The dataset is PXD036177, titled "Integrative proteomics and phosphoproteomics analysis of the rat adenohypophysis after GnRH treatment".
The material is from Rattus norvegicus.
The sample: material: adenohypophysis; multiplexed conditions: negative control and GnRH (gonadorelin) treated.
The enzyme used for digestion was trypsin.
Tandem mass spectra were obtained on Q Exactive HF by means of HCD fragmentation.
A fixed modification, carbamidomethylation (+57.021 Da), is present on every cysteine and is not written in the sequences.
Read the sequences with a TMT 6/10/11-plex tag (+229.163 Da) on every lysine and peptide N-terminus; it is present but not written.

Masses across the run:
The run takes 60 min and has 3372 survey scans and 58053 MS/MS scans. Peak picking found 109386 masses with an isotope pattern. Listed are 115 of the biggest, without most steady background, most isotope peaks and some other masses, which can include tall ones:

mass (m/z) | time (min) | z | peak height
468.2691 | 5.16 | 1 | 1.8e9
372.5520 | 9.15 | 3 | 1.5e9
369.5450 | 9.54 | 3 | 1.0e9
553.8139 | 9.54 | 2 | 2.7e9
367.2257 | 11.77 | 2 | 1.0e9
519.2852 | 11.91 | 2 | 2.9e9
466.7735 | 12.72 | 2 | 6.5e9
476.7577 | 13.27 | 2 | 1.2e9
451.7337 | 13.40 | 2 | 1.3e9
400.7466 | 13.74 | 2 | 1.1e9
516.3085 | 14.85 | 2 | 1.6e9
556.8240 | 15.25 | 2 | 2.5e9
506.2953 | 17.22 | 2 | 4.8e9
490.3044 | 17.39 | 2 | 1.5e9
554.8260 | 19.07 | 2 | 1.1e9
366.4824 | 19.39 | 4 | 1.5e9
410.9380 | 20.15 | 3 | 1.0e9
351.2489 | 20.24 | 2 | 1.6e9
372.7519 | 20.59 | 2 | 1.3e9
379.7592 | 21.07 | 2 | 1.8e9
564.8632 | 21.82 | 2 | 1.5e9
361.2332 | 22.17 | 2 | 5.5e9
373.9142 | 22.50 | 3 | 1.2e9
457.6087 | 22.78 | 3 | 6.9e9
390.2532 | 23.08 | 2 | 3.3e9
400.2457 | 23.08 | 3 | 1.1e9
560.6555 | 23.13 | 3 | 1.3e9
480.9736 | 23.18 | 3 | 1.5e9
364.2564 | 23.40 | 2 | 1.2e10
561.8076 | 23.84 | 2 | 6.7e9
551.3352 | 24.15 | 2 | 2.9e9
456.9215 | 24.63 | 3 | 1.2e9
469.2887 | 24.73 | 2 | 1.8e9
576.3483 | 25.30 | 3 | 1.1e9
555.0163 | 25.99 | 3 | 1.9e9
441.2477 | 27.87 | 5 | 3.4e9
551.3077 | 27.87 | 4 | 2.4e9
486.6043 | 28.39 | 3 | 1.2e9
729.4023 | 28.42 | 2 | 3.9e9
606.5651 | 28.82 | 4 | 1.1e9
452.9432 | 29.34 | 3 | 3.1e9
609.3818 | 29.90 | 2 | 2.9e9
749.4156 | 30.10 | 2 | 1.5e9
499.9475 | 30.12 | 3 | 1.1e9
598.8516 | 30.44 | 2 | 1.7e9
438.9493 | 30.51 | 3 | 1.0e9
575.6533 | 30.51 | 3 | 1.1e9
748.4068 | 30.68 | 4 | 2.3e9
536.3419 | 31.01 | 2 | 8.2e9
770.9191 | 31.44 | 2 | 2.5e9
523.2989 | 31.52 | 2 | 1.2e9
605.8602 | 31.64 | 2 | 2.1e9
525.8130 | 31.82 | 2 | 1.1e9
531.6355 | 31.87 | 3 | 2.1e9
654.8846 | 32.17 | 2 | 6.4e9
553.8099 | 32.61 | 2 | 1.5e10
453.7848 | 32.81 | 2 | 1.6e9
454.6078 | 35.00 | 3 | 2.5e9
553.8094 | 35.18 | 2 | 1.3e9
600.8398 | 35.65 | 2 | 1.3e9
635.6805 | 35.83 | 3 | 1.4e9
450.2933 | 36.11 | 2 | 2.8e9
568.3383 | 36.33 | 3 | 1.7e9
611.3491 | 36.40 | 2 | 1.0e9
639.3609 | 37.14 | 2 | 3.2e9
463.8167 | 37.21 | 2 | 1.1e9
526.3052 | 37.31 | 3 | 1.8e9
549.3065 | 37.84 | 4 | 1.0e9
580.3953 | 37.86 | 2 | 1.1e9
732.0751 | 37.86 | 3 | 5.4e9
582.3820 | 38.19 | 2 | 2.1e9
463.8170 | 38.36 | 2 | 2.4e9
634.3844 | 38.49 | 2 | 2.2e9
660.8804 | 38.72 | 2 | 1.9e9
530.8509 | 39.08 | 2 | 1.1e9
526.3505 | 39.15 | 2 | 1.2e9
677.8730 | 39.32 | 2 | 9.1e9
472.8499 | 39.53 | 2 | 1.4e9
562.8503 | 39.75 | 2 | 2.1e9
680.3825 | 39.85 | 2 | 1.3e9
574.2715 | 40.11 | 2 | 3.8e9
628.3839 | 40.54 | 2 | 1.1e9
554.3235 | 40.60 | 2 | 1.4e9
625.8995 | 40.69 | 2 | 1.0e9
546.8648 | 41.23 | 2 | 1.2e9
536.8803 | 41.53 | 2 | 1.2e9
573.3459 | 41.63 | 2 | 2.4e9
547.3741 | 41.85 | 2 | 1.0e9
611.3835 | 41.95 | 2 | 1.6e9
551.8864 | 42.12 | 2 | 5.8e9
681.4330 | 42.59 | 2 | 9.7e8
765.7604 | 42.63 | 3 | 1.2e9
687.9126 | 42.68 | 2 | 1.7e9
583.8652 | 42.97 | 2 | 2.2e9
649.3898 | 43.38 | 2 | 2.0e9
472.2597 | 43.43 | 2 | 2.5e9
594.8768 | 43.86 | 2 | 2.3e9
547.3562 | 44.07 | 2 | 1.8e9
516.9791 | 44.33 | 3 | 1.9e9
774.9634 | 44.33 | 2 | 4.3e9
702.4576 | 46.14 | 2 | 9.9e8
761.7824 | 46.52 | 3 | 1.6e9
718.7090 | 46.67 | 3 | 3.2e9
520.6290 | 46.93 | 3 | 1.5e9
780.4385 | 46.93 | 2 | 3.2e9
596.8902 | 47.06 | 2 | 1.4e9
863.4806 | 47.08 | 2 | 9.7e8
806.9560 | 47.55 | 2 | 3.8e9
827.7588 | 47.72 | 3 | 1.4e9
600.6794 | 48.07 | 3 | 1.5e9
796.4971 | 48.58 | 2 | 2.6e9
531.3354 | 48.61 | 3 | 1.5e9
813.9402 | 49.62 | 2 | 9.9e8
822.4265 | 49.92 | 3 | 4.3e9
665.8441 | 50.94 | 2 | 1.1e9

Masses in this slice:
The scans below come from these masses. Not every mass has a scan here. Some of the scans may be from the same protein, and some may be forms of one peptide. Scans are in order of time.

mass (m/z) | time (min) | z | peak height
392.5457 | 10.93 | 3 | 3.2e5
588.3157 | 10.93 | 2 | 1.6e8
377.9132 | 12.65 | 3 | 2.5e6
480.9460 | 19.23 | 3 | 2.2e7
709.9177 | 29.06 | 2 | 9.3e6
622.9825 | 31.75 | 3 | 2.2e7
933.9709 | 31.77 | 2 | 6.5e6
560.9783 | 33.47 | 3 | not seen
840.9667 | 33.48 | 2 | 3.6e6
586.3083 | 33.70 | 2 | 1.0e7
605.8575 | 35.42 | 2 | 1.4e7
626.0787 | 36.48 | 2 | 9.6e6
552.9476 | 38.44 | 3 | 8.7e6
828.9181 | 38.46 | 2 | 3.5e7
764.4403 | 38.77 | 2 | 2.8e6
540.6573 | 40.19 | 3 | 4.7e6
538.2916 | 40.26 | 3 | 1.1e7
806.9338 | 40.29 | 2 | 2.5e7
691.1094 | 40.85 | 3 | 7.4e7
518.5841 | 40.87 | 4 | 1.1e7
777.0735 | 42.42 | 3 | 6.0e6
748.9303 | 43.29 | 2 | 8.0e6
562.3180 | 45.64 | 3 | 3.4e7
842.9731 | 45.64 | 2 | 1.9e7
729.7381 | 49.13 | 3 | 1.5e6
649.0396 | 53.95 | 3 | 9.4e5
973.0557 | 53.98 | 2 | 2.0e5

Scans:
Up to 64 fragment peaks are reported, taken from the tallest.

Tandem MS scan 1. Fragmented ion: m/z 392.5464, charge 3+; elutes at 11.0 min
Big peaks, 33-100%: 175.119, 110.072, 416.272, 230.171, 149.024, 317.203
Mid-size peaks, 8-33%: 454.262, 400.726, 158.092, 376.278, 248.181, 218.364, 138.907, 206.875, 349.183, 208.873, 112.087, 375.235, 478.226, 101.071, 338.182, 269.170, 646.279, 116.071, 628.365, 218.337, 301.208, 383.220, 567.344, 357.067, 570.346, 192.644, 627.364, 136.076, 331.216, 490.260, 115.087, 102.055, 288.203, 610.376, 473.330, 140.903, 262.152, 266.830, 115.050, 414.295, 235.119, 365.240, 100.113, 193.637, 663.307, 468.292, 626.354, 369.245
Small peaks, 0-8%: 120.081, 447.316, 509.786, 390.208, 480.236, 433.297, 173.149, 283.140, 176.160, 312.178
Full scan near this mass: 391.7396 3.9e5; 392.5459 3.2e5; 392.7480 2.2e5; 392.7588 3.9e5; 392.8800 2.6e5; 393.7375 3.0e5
Candidate peptides:
1. SVPGQESSR (very strong)
Protein: Protein transport protein Sec31A (Sec31a, Q9Z2Q1)
Ion assignments:
101.071  imm. Q
102.055  imm. E
112.087  imm. R-NH3
158.092  y(1)-NH3
175.119  y(1)
230.171  tag ion
262.152  y(2)
283.140  internal PGQ
317.203  b(1)
349.183  y(3)
416.272  b(2)
478.226  y(4)
570.346  b(4)
646.279  y(6)-NH3
663.307  y(6)

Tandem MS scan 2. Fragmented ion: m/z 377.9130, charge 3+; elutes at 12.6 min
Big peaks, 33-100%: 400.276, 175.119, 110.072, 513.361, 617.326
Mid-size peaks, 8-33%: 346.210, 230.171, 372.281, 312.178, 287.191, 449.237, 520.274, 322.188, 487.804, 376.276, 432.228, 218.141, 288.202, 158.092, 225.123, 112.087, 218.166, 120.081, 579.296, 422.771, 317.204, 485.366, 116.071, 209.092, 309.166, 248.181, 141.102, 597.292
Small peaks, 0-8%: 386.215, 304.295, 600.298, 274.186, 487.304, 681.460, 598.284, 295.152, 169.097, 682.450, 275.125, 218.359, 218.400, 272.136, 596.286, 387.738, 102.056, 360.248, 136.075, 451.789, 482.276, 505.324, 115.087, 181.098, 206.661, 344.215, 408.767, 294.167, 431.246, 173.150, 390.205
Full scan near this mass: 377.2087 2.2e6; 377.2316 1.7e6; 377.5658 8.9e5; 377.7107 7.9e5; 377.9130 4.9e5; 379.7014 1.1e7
Candidate peptides: unknown

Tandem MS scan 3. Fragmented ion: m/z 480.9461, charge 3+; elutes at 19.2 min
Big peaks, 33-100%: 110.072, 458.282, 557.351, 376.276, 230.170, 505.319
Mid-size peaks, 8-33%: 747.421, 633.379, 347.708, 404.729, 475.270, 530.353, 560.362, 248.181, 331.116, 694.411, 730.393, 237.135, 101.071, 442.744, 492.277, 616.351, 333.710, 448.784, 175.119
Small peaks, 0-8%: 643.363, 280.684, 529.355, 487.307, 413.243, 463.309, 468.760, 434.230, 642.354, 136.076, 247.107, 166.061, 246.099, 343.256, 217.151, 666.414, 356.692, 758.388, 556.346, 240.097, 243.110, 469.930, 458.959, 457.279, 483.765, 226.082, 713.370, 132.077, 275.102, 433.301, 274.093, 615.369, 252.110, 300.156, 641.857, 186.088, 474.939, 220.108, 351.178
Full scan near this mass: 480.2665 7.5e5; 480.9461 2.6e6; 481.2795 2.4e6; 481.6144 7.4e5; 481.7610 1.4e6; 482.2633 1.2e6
Candidate peptides:
1. LDVHNQEK (very strong)
Protein: Farnesyl pyrophosphate synthase (Fdps, P05369)
Ion assignments:
101.071  imm. Q
110.072  imm. H
230.170  tag ion
237.135  internal VH
243.110  internal NQ
252.110  internal HN
343.256  b(1)
347.708  b(4) 2+
351.178  internal VHN
376.276  y(1)
404.729  b(5) 2+
434.230  y(5)-NH3 2+
442.744  y(5) 2+
458.282  b(2)
468.760  b(6) 2+
474.939  p-H2O 3+
475.270  p-NH3 3+
483.765  y(6)-NH3 2+
487.307  y(2)-H2O
492.277  y(6) 2+
505.319  y(2)
529.355  a(3)
557.351  b(3)
615.369  y(3)-H2O
616.351  y(3)-NH3
633.379  y(3)
666.414  a(4)
694.411  b(4)
730.393  y(4)-NH3
747.421  y(4)

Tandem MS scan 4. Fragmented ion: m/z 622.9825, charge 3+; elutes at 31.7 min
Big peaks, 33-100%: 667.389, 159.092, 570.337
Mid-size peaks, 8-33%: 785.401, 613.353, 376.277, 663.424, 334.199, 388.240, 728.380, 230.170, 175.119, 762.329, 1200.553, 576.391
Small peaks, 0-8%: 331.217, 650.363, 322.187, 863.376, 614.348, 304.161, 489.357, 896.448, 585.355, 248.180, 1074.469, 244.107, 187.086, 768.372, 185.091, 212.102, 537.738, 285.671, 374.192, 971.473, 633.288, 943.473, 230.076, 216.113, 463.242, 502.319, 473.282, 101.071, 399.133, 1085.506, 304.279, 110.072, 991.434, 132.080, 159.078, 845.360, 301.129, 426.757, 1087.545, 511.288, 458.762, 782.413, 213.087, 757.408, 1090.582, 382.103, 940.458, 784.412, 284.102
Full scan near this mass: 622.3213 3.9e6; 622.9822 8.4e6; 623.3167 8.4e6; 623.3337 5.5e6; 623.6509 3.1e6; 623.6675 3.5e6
Candidate peptides:
1. TGPQN[Deamidated]GWNDPPALNR (very strong)
Protein: Protein transport protein Sec31A (Sec31a, Q9Z2Q1)
Ion assignments:
101.071  imm. Q
159.092  imm. W
175.119  y(1)
185.091  internal DP-CO
213.087  internal DP
216.113  internal GW-CO
230.076  internal ND
230.170  tag ion
244.107  internal GW
285.671  y(5) 2+
301.129  internal WN
331.217  b(1)
334.199  y(6) 2+
388.240  b(2)
473.282  y(4)
570.337  y(5)
585.355  a(4)
613.353  b(4)
650.363  y(6)-NH3
667.389  y(6)
728.380  b(5)
757.408  a(6)
768.372  b(6)-NH3
782.413  y(7)
785.401  b(6)
896.448  y(8)
971.473  b(7)
1085.506  b(8)
1200.553  b(9)

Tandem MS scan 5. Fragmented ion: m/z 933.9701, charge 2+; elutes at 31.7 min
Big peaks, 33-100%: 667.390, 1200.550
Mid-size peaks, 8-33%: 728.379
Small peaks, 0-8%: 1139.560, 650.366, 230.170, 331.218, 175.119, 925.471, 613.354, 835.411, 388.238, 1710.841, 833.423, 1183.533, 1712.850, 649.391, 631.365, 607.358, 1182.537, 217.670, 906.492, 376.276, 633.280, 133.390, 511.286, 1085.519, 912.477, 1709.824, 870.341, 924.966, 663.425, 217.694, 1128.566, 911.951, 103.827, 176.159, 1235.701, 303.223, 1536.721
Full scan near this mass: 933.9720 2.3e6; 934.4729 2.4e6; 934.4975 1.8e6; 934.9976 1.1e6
The same neutral mass as scan 4, in a different charge state and at about the same time. Shared peaks include scan 4's b(1), b(2), b(4), b(5), b(8), b(9), y(1) and y(6).
Candidate peptides:
1. TGPQN[Deamidated]GWNDPPALNR (very strong)
Protein: Protein transport protein Sec31A (Sec31a, Q9Z2Q1)
Ion assignments:
175.119  y(1)
230.170  tag ion
303.223  a(1)
331.218  b(1)
388.238  b(2)
613.354  b(4)
650.366  y(6)-NH3
667.390  y(6)
728.379  b(5)
924.966  p-H2O 2+
1085.519  b(8)
1139.560  y(10)
1182.537  b(9)-H2O
1183.533  b(9)-NH3
1200.550  b(9)
1536.721  y(14)

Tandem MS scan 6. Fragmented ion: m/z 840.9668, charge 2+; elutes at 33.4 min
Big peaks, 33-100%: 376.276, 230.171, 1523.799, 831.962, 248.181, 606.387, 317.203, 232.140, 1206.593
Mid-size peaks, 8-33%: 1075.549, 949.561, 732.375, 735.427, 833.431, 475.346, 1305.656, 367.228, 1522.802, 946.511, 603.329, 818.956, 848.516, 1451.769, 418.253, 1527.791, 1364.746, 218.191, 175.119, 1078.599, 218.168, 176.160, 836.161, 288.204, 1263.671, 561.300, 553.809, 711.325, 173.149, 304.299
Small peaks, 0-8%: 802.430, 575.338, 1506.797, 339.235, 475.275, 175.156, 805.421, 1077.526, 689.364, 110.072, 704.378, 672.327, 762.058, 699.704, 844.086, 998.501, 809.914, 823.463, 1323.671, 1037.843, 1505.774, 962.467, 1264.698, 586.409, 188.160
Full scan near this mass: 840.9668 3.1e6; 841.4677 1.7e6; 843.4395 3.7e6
Candidate peptides:
1. STGQETIEMVK (very strong)
Protein: Desmocollin 2 (Dsc2, D3ZJR7)
Ion assignments:
230.171  tag ion
317.203  b(1)
376.276  y(1)
418.253  b(2)
475.275  b(3)
475.346  y(2)
575.338  a(4)
603.329  b(4)
606.387  y(3)
704.378  a(5)
732.375  b(5)
735.427  y(4)
831.962  p-H2O 2+
833.431  b(6)
848.516  y(5)
946.511  b(7)
949.561  y(6)
1075.549  b(8)
1078.599  y(7)
1206.593  b(9)
1263.671  y(9)
1305.656  b(10)
1364.746  y(10)

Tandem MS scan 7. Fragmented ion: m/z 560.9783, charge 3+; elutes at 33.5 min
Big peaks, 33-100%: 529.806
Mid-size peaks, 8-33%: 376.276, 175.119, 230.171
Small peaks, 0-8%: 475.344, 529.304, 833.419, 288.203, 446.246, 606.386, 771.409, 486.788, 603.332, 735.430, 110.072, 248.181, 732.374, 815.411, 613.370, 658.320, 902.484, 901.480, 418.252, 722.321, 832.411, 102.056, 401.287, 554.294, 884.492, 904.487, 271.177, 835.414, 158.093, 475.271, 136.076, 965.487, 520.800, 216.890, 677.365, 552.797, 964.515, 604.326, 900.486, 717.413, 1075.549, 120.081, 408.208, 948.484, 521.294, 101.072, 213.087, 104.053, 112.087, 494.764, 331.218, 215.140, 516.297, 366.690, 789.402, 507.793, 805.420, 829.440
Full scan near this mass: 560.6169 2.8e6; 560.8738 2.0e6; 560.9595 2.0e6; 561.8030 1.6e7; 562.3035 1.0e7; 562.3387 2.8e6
Same neutral mass as scan 6, in a different charge state and at about the same time. Shared peaks include scan 6's b(4), b(5), b(6), b(8), y(1), y(2), y(3) and y(4).
Candidate peptides:
1. STGQETIEMVK (very strong)
Protein: Desmocollin 2 (Dsc2, D3ZJR7)
Ion assignments:
101.072  imm. Q
102.056  imm. E
104.053  imm. M
230.171  tag ion
376.276  y(1)
418.252  b(2)
475.271  b(3)
475.344  y(2)
603.332  b(4)
606.386  y(3)
717.413  y(4)-H2O
732.374  b(5)
735.430  y(4)
815.411  b(6)-H2O
833.419  b(6)
1075.549  b(8)

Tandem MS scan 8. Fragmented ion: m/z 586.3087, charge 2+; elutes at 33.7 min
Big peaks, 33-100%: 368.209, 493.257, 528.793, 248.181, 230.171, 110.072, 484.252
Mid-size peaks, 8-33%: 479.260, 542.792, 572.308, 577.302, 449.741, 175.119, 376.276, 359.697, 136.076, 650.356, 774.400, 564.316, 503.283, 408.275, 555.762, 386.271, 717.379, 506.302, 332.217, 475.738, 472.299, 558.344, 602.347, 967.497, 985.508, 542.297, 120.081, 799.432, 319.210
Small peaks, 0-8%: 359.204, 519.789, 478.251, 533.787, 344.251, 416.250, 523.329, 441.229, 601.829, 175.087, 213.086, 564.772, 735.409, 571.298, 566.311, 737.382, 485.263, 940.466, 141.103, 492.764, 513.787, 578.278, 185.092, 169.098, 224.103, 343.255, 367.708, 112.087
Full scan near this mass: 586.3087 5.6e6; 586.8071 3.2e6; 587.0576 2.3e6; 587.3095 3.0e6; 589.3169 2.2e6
Candidate peptides: none found

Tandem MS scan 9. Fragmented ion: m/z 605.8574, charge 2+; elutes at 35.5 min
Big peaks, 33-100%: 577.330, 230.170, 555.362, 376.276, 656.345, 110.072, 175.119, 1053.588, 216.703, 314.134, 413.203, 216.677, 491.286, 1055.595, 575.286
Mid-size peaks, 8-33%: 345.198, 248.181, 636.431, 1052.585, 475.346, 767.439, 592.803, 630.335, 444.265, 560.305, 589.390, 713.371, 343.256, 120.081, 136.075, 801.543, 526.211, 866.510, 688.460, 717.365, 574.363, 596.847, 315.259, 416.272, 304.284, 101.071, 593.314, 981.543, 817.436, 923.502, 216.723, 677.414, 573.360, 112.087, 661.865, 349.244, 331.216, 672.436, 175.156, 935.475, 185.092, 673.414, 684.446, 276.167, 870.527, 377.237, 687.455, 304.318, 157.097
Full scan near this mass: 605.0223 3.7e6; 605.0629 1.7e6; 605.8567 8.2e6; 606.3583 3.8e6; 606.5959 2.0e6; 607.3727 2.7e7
Candidate peptides:
1. DVPDGPLLR (very strong)
Protein: Breast cancer anti-estrogen resistance protein 1 (Bcar1, Q63767)
Ion assignments:
112.087  imm. R-NH3
175.119  y(1)
230.170  tag ion
345.198  b(1)
416.272  a(2)
444.265  b(2)
555.362  y(5)
596.847  p-H2O 2+
656.345  b(4)
713.371  b(5)
767.439  y(7)
866.510  y(8)
923.502  b(7)

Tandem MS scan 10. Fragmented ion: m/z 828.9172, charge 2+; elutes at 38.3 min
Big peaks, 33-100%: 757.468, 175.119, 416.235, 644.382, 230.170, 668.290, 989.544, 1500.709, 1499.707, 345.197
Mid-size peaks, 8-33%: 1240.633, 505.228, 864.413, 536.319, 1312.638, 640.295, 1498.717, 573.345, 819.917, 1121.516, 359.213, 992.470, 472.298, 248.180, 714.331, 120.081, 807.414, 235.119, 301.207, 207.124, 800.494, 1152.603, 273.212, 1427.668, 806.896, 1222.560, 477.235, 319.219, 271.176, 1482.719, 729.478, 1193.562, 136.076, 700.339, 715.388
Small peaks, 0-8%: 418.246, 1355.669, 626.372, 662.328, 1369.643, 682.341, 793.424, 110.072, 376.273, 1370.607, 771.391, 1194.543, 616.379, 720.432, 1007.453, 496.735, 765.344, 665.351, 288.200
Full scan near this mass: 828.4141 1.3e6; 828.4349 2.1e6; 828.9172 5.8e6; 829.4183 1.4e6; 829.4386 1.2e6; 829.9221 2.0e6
Candidate peptides:
1. DCYPVQETFIR (very strong)
Protein: Mammalian ependymin-related protein 1 (Epdr1, Q5XII0)
Ion assignments:
120.081  imm. F
136.076  imm. Y
175.119  y(1)
230.170  tag ion
271.176  y(2)-NH3
288.200  y(2)
345.197  b(1)
418.246  y(3)-NH3
477.235  a(2)
505.228  b(2)
536.319  y(4)
640.295  a(3)
668.290  b(3)
765.344  b(4)
793.424  y(6)
819.917  p-H2O 2+
864.413  b(5)
989.544  y(8)
992.470  b(6)
1121.516  b(7)
1152.603  y(9)
1222.560  b(8)
1312.638  y(10)
1369.643  b(9)
1482.719  b(10)

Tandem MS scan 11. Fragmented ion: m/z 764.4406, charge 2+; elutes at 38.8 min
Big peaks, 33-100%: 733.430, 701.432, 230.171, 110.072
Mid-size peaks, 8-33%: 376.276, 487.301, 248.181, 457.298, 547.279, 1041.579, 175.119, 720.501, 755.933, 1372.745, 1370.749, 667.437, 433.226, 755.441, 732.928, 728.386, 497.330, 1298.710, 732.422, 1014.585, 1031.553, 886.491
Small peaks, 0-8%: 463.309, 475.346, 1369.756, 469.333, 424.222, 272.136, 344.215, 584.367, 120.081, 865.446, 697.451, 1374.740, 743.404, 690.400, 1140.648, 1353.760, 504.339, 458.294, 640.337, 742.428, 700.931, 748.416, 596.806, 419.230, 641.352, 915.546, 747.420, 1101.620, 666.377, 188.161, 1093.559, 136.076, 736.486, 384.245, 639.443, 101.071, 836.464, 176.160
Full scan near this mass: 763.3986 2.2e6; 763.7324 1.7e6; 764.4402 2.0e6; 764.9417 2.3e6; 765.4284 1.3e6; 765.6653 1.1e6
Candidate peptides:
1. PGLSLTQDVVNR (very strong)
Protein: Nondiscriminating glutamyl-tRNA synthetase EARS2, mitochondrial (Ears2, M0RAI4)
Ion assignments:
101.071  imm. Q
175.119  y(1)
230.171  tag ion
272.136  y(2)-NH3
384.245  b(2)
469.333  a(3)
487.301  y(4)
497.330  b(3)
584.367  b(4)
697.451  b(5)
755.441  p-H2O 2+
755.933  p-NH3 2+
1031.553  y(9)
1041.579  b(8)
1140.648  b(9)
1353.760  b(11)

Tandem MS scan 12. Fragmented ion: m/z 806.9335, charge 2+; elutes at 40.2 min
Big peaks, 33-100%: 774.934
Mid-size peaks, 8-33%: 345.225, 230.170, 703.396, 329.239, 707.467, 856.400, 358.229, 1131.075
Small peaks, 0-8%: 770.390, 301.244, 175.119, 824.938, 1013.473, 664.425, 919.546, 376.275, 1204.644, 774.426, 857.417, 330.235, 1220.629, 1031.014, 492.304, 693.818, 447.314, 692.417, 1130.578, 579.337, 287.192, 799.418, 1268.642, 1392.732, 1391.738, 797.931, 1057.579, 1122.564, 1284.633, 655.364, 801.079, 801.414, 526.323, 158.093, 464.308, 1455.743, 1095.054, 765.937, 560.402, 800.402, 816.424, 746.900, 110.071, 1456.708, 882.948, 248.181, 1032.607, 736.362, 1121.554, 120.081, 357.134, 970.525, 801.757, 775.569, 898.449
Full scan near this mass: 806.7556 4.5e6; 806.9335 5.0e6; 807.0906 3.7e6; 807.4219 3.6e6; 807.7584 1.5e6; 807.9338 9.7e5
Candidate peptides:
1. VYSIM[Oxidation]GGSIDGLR (very strong)
Protein: Protein transport protein Sec31A (Sec31a, Q9Z2Q1)
Ion assignments:
158.093  y(1)-NH3
175.119  y(1)
230.170  tag ion
301.244  a(1)
329.239  b(1)
345.225  y(3)
464.308  a(2)
492.304  b(2)
579.337  b(3)
664.425  a(4)
692.417  b(4)
774.934  p-CH4SO 2+
797.931  p-H2O 2+
1121.554  y(11)
1204.644  b(10)-CH4SO
1220.629  y(12)-CH4SO
1268.642  b(10)
1284.633  y(12)
Probably mixed in: GAPAEDQDCGRLPDFIAK [z=3] - b(2) 358.229, y(1) 376.275, y(2) 447.314, b(4) 526.323, b(5) 655.364, y(4) 707.467, b(6) 770.390, b(7) 898.449, y(6) 919.546, b(8) 1013.473

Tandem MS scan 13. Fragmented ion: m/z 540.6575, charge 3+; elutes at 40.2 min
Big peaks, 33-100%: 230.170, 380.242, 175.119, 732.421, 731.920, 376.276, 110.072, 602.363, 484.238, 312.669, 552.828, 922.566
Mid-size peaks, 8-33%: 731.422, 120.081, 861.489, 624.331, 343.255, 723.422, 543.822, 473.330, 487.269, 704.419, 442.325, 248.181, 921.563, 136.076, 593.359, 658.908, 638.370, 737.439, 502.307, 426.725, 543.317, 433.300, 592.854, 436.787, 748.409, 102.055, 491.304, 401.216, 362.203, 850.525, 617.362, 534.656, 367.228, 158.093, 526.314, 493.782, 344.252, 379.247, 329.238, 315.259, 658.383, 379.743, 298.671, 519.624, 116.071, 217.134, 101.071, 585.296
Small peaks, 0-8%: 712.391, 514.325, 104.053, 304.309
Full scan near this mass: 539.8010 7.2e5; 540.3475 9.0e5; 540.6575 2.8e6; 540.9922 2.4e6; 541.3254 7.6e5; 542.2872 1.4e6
Candidate peptides:
1. KGDIMTVLER (very strong)
Protein: Breast cancer anti-estrogen resistance protein 1 (Bcar1, Q63767)
Ion assignments:
102.055  imm. E
104.053  imm. M
158.093  y(1)-NH3
175.119  y(1)
230.170  tag ion
380.242  b(3) 2+
436.787  b(4) 2+
502.307  b(5) 2+
534.656  p-H2O 3+
543.822  b(6)-H2O 2+
552.828  b(6) 2+
593.359  b(7)-H2O 2+
602.363  b(7) 2+
617.362  y(5)
658.908  b(8) 2+
723.422  b(9) 2+
748.409  y(6)
861.489  y(7)

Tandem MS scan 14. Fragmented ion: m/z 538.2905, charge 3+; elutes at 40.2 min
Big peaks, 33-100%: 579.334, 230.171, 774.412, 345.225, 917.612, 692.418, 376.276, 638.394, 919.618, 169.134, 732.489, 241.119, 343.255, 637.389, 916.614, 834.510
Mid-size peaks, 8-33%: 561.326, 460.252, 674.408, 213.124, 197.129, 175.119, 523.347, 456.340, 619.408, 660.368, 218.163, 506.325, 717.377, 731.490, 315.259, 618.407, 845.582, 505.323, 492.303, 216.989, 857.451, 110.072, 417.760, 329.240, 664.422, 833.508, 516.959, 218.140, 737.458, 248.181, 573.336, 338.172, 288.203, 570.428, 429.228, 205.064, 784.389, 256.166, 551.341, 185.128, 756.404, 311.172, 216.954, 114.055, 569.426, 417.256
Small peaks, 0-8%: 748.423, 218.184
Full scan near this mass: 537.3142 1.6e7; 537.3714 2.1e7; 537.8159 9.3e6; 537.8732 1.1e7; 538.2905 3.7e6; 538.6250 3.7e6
The same neutral mass as scan 12, in a different charge state and at about the same time. The peaks in common include that scan's b(1), b(2), b(3), b(4), y(1) and y(3).
Candidate peptides:
1. VYSIM[Oxidation]GGSIDGLR (very strong)
Protein: Protein transport protein Sec31A (Sec31a, Q9Z2Q1)
Ion assignments:
175.119  y(1)
230.171  tag ion
288.203  y(2)
329.240  b(1)
345.225  y(3)
460.252  y(4)
492.303  b(2)
516.959  p-CH4SO 3+
551.341  a(3)
561.326  b(3)-H2O
573.336  y(5)
579.334  b(3)
660.368  y(6)
664.422  a(4)
674.408  b(4)-H2O
692.418  b(4)
756.404  y(8)-H2O
774.412  y(8)
857.451  y(9)-CH4SO

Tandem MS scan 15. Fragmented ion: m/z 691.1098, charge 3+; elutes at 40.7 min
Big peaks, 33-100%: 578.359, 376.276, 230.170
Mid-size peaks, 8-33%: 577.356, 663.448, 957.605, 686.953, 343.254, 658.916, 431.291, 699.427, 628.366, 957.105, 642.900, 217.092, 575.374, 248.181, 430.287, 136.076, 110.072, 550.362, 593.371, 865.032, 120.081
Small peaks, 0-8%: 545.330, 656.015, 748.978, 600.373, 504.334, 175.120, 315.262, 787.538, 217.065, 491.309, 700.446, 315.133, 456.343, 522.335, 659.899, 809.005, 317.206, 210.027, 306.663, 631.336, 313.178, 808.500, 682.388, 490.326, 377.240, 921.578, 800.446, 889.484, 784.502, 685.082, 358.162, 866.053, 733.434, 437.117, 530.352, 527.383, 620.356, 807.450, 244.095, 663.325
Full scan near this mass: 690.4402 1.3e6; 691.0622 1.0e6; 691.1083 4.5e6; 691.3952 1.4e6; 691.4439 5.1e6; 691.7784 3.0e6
Candidate peptides:
1. IIAGDKEVVIAQK (very strong)
Protein: Protein transport protein Sec31A (Sec31a, Q9Z2Q1)
Ion assignments:
230.170  tag ion
244.095  internal AGD
315.262  a(1)
343.254  b(1)
376.276  y(1)
456.343  b(2)
504.334  y(2)
527.383  b(3)
575.374  y(3)
593.371  b(7) 2+
642.900  b(8) 2+
686.953  y(8) 2+
699.427  b(5)
748.978  b(10) 2+
784.502  b(11) 2+
787.538  y(5)
808.500  y(11) 2+
809.005  y(11) 2+ iso1
865.032  y(12) 2+

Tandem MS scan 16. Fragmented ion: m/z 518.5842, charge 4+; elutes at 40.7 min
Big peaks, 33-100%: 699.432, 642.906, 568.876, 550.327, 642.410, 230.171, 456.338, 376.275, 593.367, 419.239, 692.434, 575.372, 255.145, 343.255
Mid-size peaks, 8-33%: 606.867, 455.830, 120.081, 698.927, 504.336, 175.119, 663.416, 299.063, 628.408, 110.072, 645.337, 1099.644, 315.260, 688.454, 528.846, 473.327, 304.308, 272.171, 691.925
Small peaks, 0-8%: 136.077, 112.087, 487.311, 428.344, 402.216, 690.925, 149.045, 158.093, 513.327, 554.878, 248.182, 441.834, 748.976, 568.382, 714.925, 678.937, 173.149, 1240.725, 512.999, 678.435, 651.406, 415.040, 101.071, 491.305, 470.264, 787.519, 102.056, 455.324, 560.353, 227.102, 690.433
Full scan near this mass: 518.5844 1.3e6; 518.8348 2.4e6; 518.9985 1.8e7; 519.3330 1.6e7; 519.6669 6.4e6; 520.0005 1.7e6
Same neutral mass as scan 15, at another charge and at about the same time. Recurring here: that scan's b(5), b(7) 2+, b(8) 2+, b(10) 2+, y(1), y(2), y(3) and y(5).
Candidate peptides:
1. IIAGDKEVVIAQK (very strong)
Protein: Protein transport protein Sec31A (Sec31a, Q9Z2Q1)
Ion assignments:
101.071  imm. Q
102.056  imm. E
230.171  tag ion
315.260  a(1)
343.255  b(1)
376.275  y(1)
428.344  a(2)
456.338  b(2)
487.311  y(2)-NH3
504.336  y(2)
528.846  b(6) 2+
575.372  y(3)
593.367  b(7) 2+
642.906  b(8) 2+
678.435  y(8)-NH3 2+
678.937  y(8)-NH3 2+ iso1
688.454  y(4)
692.434  b(9) 2+
699.432  b(5)
748.976  b(10) 2+
787.519  y(5)

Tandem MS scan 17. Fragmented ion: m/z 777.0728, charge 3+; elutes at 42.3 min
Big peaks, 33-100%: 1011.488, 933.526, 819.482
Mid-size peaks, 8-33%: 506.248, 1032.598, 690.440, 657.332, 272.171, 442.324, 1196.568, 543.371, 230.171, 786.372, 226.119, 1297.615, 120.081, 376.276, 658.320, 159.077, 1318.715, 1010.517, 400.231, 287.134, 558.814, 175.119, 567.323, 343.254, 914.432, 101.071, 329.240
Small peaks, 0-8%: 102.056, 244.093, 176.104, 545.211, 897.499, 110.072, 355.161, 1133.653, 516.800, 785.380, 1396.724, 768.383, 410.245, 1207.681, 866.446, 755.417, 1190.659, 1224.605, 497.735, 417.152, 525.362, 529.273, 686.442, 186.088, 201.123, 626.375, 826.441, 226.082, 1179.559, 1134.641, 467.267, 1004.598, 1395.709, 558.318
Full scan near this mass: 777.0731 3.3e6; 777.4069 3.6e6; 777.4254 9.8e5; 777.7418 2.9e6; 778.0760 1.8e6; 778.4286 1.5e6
Candidate peptides:
1. LVTFENVTGQPQQ[Deamidated]GAEQPR (strong)
2. LVTFENVTGQPQ[Deamidated]QGAEQPR (very weak)
Too few site-determining ions to place the modification firmly.
Protein: Protein transport protein Sec31A (Sec31a, Q9Z2Q1)
Ion assignments, assuming the first:
101.071  imm. Q
102.056  imm. E
120.081  imm. F
159.077  internal TG
175.119  y(1)
186.088  internal GQ
201.123  internal VT
226.082  internal EN-H2O
226.119  internal QP
230.171  tag ion
244.093  internal EN
272.171  y(2)
287.134  internal TGQ
343.254  b(1)
355.161  internal PQQ[Deamidated]
400.231  y(3)
442.324  b(2)
497.735  y(9)-NH3 2+
506.248  y(9) 2+
525.362  b(3)-H2O
529.273  y(4)
543.371  b(3)
657.332  y(6)
690.440  b(4)
786.372  y(7)
819.482  b(5)
914.432  y(8)
933.526  b(6)
1004.598  a(7)
1011.488  y(9)
1032.598  b(7)
1190.659  b(9)
1196.568  y(11)
1297.615  y(12)
1318.715  b(10)

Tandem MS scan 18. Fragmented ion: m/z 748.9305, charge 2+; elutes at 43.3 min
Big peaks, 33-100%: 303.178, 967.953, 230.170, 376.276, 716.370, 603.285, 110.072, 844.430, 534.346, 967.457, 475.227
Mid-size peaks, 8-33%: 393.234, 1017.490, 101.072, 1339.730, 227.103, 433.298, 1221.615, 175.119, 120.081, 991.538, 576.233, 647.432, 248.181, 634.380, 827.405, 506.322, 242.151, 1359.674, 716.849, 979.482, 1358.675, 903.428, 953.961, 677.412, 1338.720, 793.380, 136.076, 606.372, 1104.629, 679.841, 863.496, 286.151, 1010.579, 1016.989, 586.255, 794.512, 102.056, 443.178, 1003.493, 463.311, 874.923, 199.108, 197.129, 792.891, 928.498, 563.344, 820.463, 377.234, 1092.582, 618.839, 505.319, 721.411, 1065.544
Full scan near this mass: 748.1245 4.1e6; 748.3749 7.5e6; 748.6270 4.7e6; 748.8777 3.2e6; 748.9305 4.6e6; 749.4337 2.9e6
Candidate peptides:
1. YLGAWATEK (very strong)
Protein: Nondiscriminating glutamyl-tRNA synthetase EARS2, mitochondrial (Ears2, M0RAI4)
Ion assignments:
102.056  imm. E
136.076  imm. Y
230.170  tag ion
376.276  y(1)
393.234  b(1)
505.319  y(2)
506.322  b(2)
563.344  b(3)
606.372  y(3)
634.380  b(4)
677.412  y(4)
820.463  b(5)
863.496  y(5)
991.538  y(7)
1104.629  y(8)
Probably mixed in: FACNGTVIEHPEYGEVIQLQGDQR [z=4] - y(1) 175.119, y(2) 303.178, y(4) 475.227, y(5) 603.285, y(6) 716.370, y(7) 844.430, b(8) 1092.582, b(9) 1221.615, b(10) 1358.675

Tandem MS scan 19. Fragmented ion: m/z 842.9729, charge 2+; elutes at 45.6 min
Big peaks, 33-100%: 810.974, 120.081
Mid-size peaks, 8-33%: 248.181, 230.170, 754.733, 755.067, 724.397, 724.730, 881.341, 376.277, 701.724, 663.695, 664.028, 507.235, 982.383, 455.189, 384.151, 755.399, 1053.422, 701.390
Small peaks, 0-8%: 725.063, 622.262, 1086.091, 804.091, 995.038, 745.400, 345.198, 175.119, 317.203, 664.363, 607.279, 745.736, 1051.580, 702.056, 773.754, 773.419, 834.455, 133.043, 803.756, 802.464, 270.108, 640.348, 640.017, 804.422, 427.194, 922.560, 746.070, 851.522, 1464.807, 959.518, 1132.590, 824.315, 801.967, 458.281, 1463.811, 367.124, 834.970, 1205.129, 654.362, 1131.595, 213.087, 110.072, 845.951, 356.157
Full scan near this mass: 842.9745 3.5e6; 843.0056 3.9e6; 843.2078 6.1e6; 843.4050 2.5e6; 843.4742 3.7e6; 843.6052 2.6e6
Candidate peptides:
1. DM[Oxidation]GLTAFTNLK (strong)
Protein: Murinoglobulin-1 (Mug1, Q03626) (or a close relative)
Ion assignments:
120.081  imm. F
230.170  tag ion
317.203  a(1)
345.198  b(1)
376.277  y(1)
810.974  p-CH4SO 2+
834.455  p-NH3 2+
851.522  y(5)
922.560  y(6)
1132.590  b(9)-CH4SO

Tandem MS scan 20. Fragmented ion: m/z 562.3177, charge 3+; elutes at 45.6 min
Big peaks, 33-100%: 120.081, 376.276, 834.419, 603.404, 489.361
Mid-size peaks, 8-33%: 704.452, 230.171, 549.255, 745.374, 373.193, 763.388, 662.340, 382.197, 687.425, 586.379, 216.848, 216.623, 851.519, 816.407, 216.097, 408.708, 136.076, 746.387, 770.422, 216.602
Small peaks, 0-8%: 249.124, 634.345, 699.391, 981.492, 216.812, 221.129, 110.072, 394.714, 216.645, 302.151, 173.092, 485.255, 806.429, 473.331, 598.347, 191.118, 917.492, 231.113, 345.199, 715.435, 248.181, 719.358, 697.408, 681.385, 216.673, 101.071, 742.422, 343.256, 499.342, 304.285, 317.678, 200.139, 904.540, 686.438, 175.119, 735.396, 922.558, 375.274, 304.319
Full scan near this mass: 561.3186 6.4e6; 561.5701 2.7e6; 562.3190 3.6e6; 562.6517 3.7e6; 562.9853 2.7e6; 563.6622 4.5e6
Same neutral mass as scan 19, at another charge and at about the same time. The peaks in common include scan 19's b(1), y(1), y(5) and y(6).
Candidate peptides:
1. DM[Oxidation]GLTAFTNLK (very strong)
Protein: Murinoglobulin-1 (Mug1, Q03626) (or a close relative)
Ion assignments:
120.081  imm. F
173.092  internal TA
216.097  internal TN
221.129  internal FT-CO
230.171  tag ion
231.113  internal FT-H2O
249.124  internal FT
345.199  b(1)
376.276  y(1)
485.255  b(3)-CH4SO
489.361  y(2)
549.255  b(3)
586.379  y(3)-NH3
603.404  y(3)
634.345  a(4)
662.340  b(4)
686.438  y(4)-H2O
687.425  y(4)-NH3
699.391  b(5)-CH4SO
704.452  y(4)
735.396  a(5)
745.374  b(5)-H2O
763.388  b(5)
770.422  b(6)-CH4SO
806.429  a(6)
816.407  b(6)-H2O
834.419  b(6)
851.519  y(5)
904.540  y(6)-H2O
917.492  b(7)-CH4SO
922.558  y(6)
981.492  b(7)

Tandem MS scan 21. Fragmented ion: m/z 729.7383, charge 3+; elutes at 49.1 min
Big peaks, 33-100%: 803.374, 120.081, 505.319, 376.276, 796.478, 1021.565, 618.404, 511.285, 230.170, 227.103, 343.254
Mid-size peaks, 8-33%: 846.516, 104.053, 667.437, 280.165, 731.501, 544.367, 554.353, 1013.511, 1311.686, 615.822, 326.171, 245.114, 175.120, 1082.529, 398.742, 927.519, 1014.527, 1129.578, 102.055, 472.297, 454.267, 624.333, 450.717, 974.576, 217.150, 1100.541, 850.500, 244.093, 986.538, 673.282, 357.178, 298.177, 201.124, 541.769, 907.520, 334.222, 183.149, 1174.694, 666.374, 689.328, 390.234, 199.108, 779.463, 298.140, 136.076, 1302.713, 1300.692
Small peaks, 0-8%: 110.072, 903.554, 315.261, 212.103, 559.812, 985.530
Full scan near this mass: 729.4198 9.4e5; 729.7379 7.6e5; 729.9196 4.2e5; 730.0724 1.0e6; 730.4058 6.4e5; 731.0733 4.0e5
Candidate peptides:
1. AQ[Deamidated]DGSNPLSLQDLIEK (moderate)
2. AQDGSN[Deamidated]PLSLQDLIEK (very weak)
Too few site-determining ions to place the modification firmly.
Protein: Protein transport protein Sec31A (Sec31a, Q9Z2Q1)
Ion assignments, assuming the first:
102.055  imm. E
230.170  tag ion
280.165  internal PLS-H2O
298.177  internal PLS
357.178  internal LQD
376.276  y(1)
505.319  y(2)
618.404  y(3)
689.328  b(5)
803.374  b(6)
846.516  y(5)
974.576  y(6)
1013.511  b(8)
1082.529  b(9)-H2O
1100.541  b(9)
1174.694  y(8)

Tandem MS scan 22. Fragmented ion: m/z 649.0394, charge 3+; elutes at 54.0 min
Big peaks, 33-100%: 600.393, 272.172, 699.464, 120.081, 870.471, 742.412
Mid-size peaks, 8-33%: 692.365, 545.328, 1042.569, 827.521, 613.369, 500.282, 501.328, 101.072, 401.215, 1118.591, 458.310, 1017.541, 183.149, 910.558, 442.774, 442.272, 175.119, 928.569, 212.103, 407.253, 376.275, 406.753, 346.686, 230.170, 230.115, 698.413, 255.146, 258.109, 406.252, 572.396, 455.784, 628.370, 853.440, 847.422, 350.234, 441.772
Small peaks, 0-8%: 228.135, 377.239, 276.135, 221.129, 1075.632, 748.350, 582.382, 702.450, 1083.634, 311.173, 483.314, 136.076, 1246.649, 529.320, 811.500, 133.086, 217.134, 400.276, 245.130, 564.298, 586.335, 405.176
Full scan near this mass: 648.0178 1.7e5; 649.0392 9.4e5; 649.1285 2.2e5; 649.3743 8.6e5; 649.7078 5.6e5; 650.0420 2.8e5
Candidate peptides:
1. GLTVVQTFQELVEPR (very strong)
Protein: Farnesyl pyrophosphate synthase (Fdps, P05369)
Ion assignments:
101.072  imm. Q
120.081  imm. F
175.119  y(1)
212.103  internal QT-H2O
228.135  internal VQ
230.115  internal QT
230.170  tag ion
255.146  y(2)-NH3
258.109  internal QE
272.172  y(2)
276.135  internal FQ
400.276  b(2)
401.215  y(3)
405.176  internal FQE
483.314  b(3)-H2O
500.282  y(4)
501.328  b(3)
572.396  a(4)
582.382  b(4)-H2O
600.393  b(4)
613.369  y(5)
699.464  b(5)
742.412  y(6)
827.521  b(6)
853.440  y(7)-NH3
870.471  y(7)
910.558  b(7)-H2O
928.569  b(7)
1017.541  y(8)
1075.632  b(8)
1118.591  y(9)
1246.649  y(10)

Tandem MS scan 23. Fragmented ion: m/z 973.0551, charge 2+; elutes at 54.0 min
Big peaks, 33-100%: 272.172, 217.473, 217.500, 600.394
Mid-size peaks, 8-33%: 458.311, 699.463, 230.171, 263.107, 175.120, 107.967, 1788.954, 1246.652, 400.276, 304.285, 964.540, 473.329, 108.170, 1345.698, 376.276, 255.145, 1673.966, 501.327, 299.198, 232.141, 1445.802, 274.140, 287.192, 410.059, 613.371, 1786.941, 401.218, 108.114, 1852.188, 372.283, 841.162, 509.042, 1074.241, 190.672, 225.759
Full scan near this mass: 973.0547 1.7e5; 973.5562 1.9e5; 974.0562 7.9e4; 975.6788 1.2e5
Same neutral mass as scan 22, in a different charge state and at about the same time. The peaks in common include that scan's b(3), b(4), b(5), y(1), y(2), y(3), y(5) and y(10).
Candidate peptides:
1. GLTVVQTFQELVEPR (very strong)
Protein: Farnesyl pyrophosphate synthase (Fdps, P05369)
Ion assignments:
175.120  y(1)
230.171  tag ion
255.145  y(2)-NH3
272.172  y(2)
287.192  b(1)
372.283  a(2)
400.276  b(2)
401.218  y(3)
473.329  a(3)
501.327  b(3)
600.394  b(4)
613.371  y(5)
699.463  b(5)
964.540  p-NH3 2+
1246.652  y(10)
1345.698  y(11)
1445.802  b(11)

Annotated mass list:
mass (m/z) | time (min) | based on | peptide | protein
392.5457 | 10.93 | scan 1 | SVPGQESSR | Sec31a
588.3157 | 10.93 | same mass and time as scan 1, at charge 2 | SVPGQESSR | Sec31a
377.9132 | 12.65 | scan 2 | no label | -
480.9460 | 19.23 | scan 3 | LDVHNQEK | Fdps
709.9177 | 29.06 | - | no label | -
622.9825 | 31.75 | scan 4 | TGPQN[Deamidated]GWNDPPALNR | Sec31a
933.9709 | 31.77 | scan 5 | TGPQN[Deamidated]GWNDPPALNR | Sec31a
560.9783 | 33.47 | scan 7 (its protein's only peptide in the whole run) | STGQETIEMVK | Dsc2 (rests on one peptide)
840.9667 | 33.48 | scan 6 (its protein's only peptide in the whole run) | STGQETIEMVK | Dsc2 (rests on one peptide)
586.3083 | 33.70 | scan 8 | no label | -
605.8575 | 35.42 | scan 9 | DVPDGPLLR | Bcar1
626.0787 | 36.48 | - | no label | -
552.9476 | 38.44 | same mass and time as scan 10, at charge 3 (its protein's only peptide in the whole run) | DCYPVQETFIR | Epdr1 (rests on one peptide)
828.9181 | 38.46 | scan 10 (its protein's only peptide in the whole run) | DCYPVQETFIR | Epdr1 (rests on one peptide)
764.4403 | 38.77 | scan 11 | PGLSLTQDVVNR | Ears2
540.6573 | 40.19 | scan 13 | KGDIMTVLER | Bcar1
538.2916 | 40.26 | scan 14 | VYSIM[Oxidation]GGSIDGLR | Sec31a
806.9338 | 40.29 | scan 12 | VYSIM[Oxidation]GGSIDGLR | Sec31a
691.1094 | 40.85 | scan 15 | IIAGDKEVVIAQK | Sec31a
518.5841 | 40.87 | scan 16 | IIAGDKEVVIAQK | Sec31a
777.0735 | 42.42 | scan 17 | LVTFENVTGQPQQ[Deamidated]GAEQPR (site uncertain) | Sec31a
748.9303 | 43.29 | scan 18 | YLGAWATEK | Ears2
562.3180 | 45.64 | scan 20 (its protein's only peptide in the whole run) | DM[Oxidation]GLTAFTNLK | Mug1 (or a close relative) (rests on one peptide)
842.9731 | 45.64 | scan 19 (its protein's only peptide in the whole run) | DM[Oxidation]GLTAFTNLK | Mug1 (or a close relative) (rests on one peptide)
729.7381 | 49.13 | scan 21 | AQ[Deamidated]DGSNPLSLQDLIEK (site uncertain) | Sec31a
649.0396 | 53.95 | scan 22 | GLTVVQTFQELVEPR | Fdps
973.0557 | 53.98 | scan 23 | GLTVVQTFQELVEPR | Fdps

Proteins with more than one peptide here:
- Scans 1, 4, 5, 12, 14, 15, 16, 17 and 21: 6 peptides of Protein transport protein Sec31A (Sec31a, Q9Z2Q1). These scans cover residues 106-118, 330-342, 404-422, 708-723, 793-801 and 1018-1032 of its 1249 residues.
- Scans 3, 22 and 23: 2 peptides of Farnesyl pyrophosphate synthase (Fdps, P05369). These scans cover residues 7-14 and 61-75 of its 353 residues.
- Scans 9 and 13: 2 peptides of Breast cancer anti-estrogen resistance protein 1 (Bcar1, Q63767). These scans cover residues 120-129 and 413-421 of its 968 residues.
- Scans 11 and 18: 2 peptides of Nondiscriminating glutamyl-tRNA synthetase EARS2, mitochondrial (Ears2, M0RAI4). These scans cover residues 456-467 and 632-640 of its 1115 residues.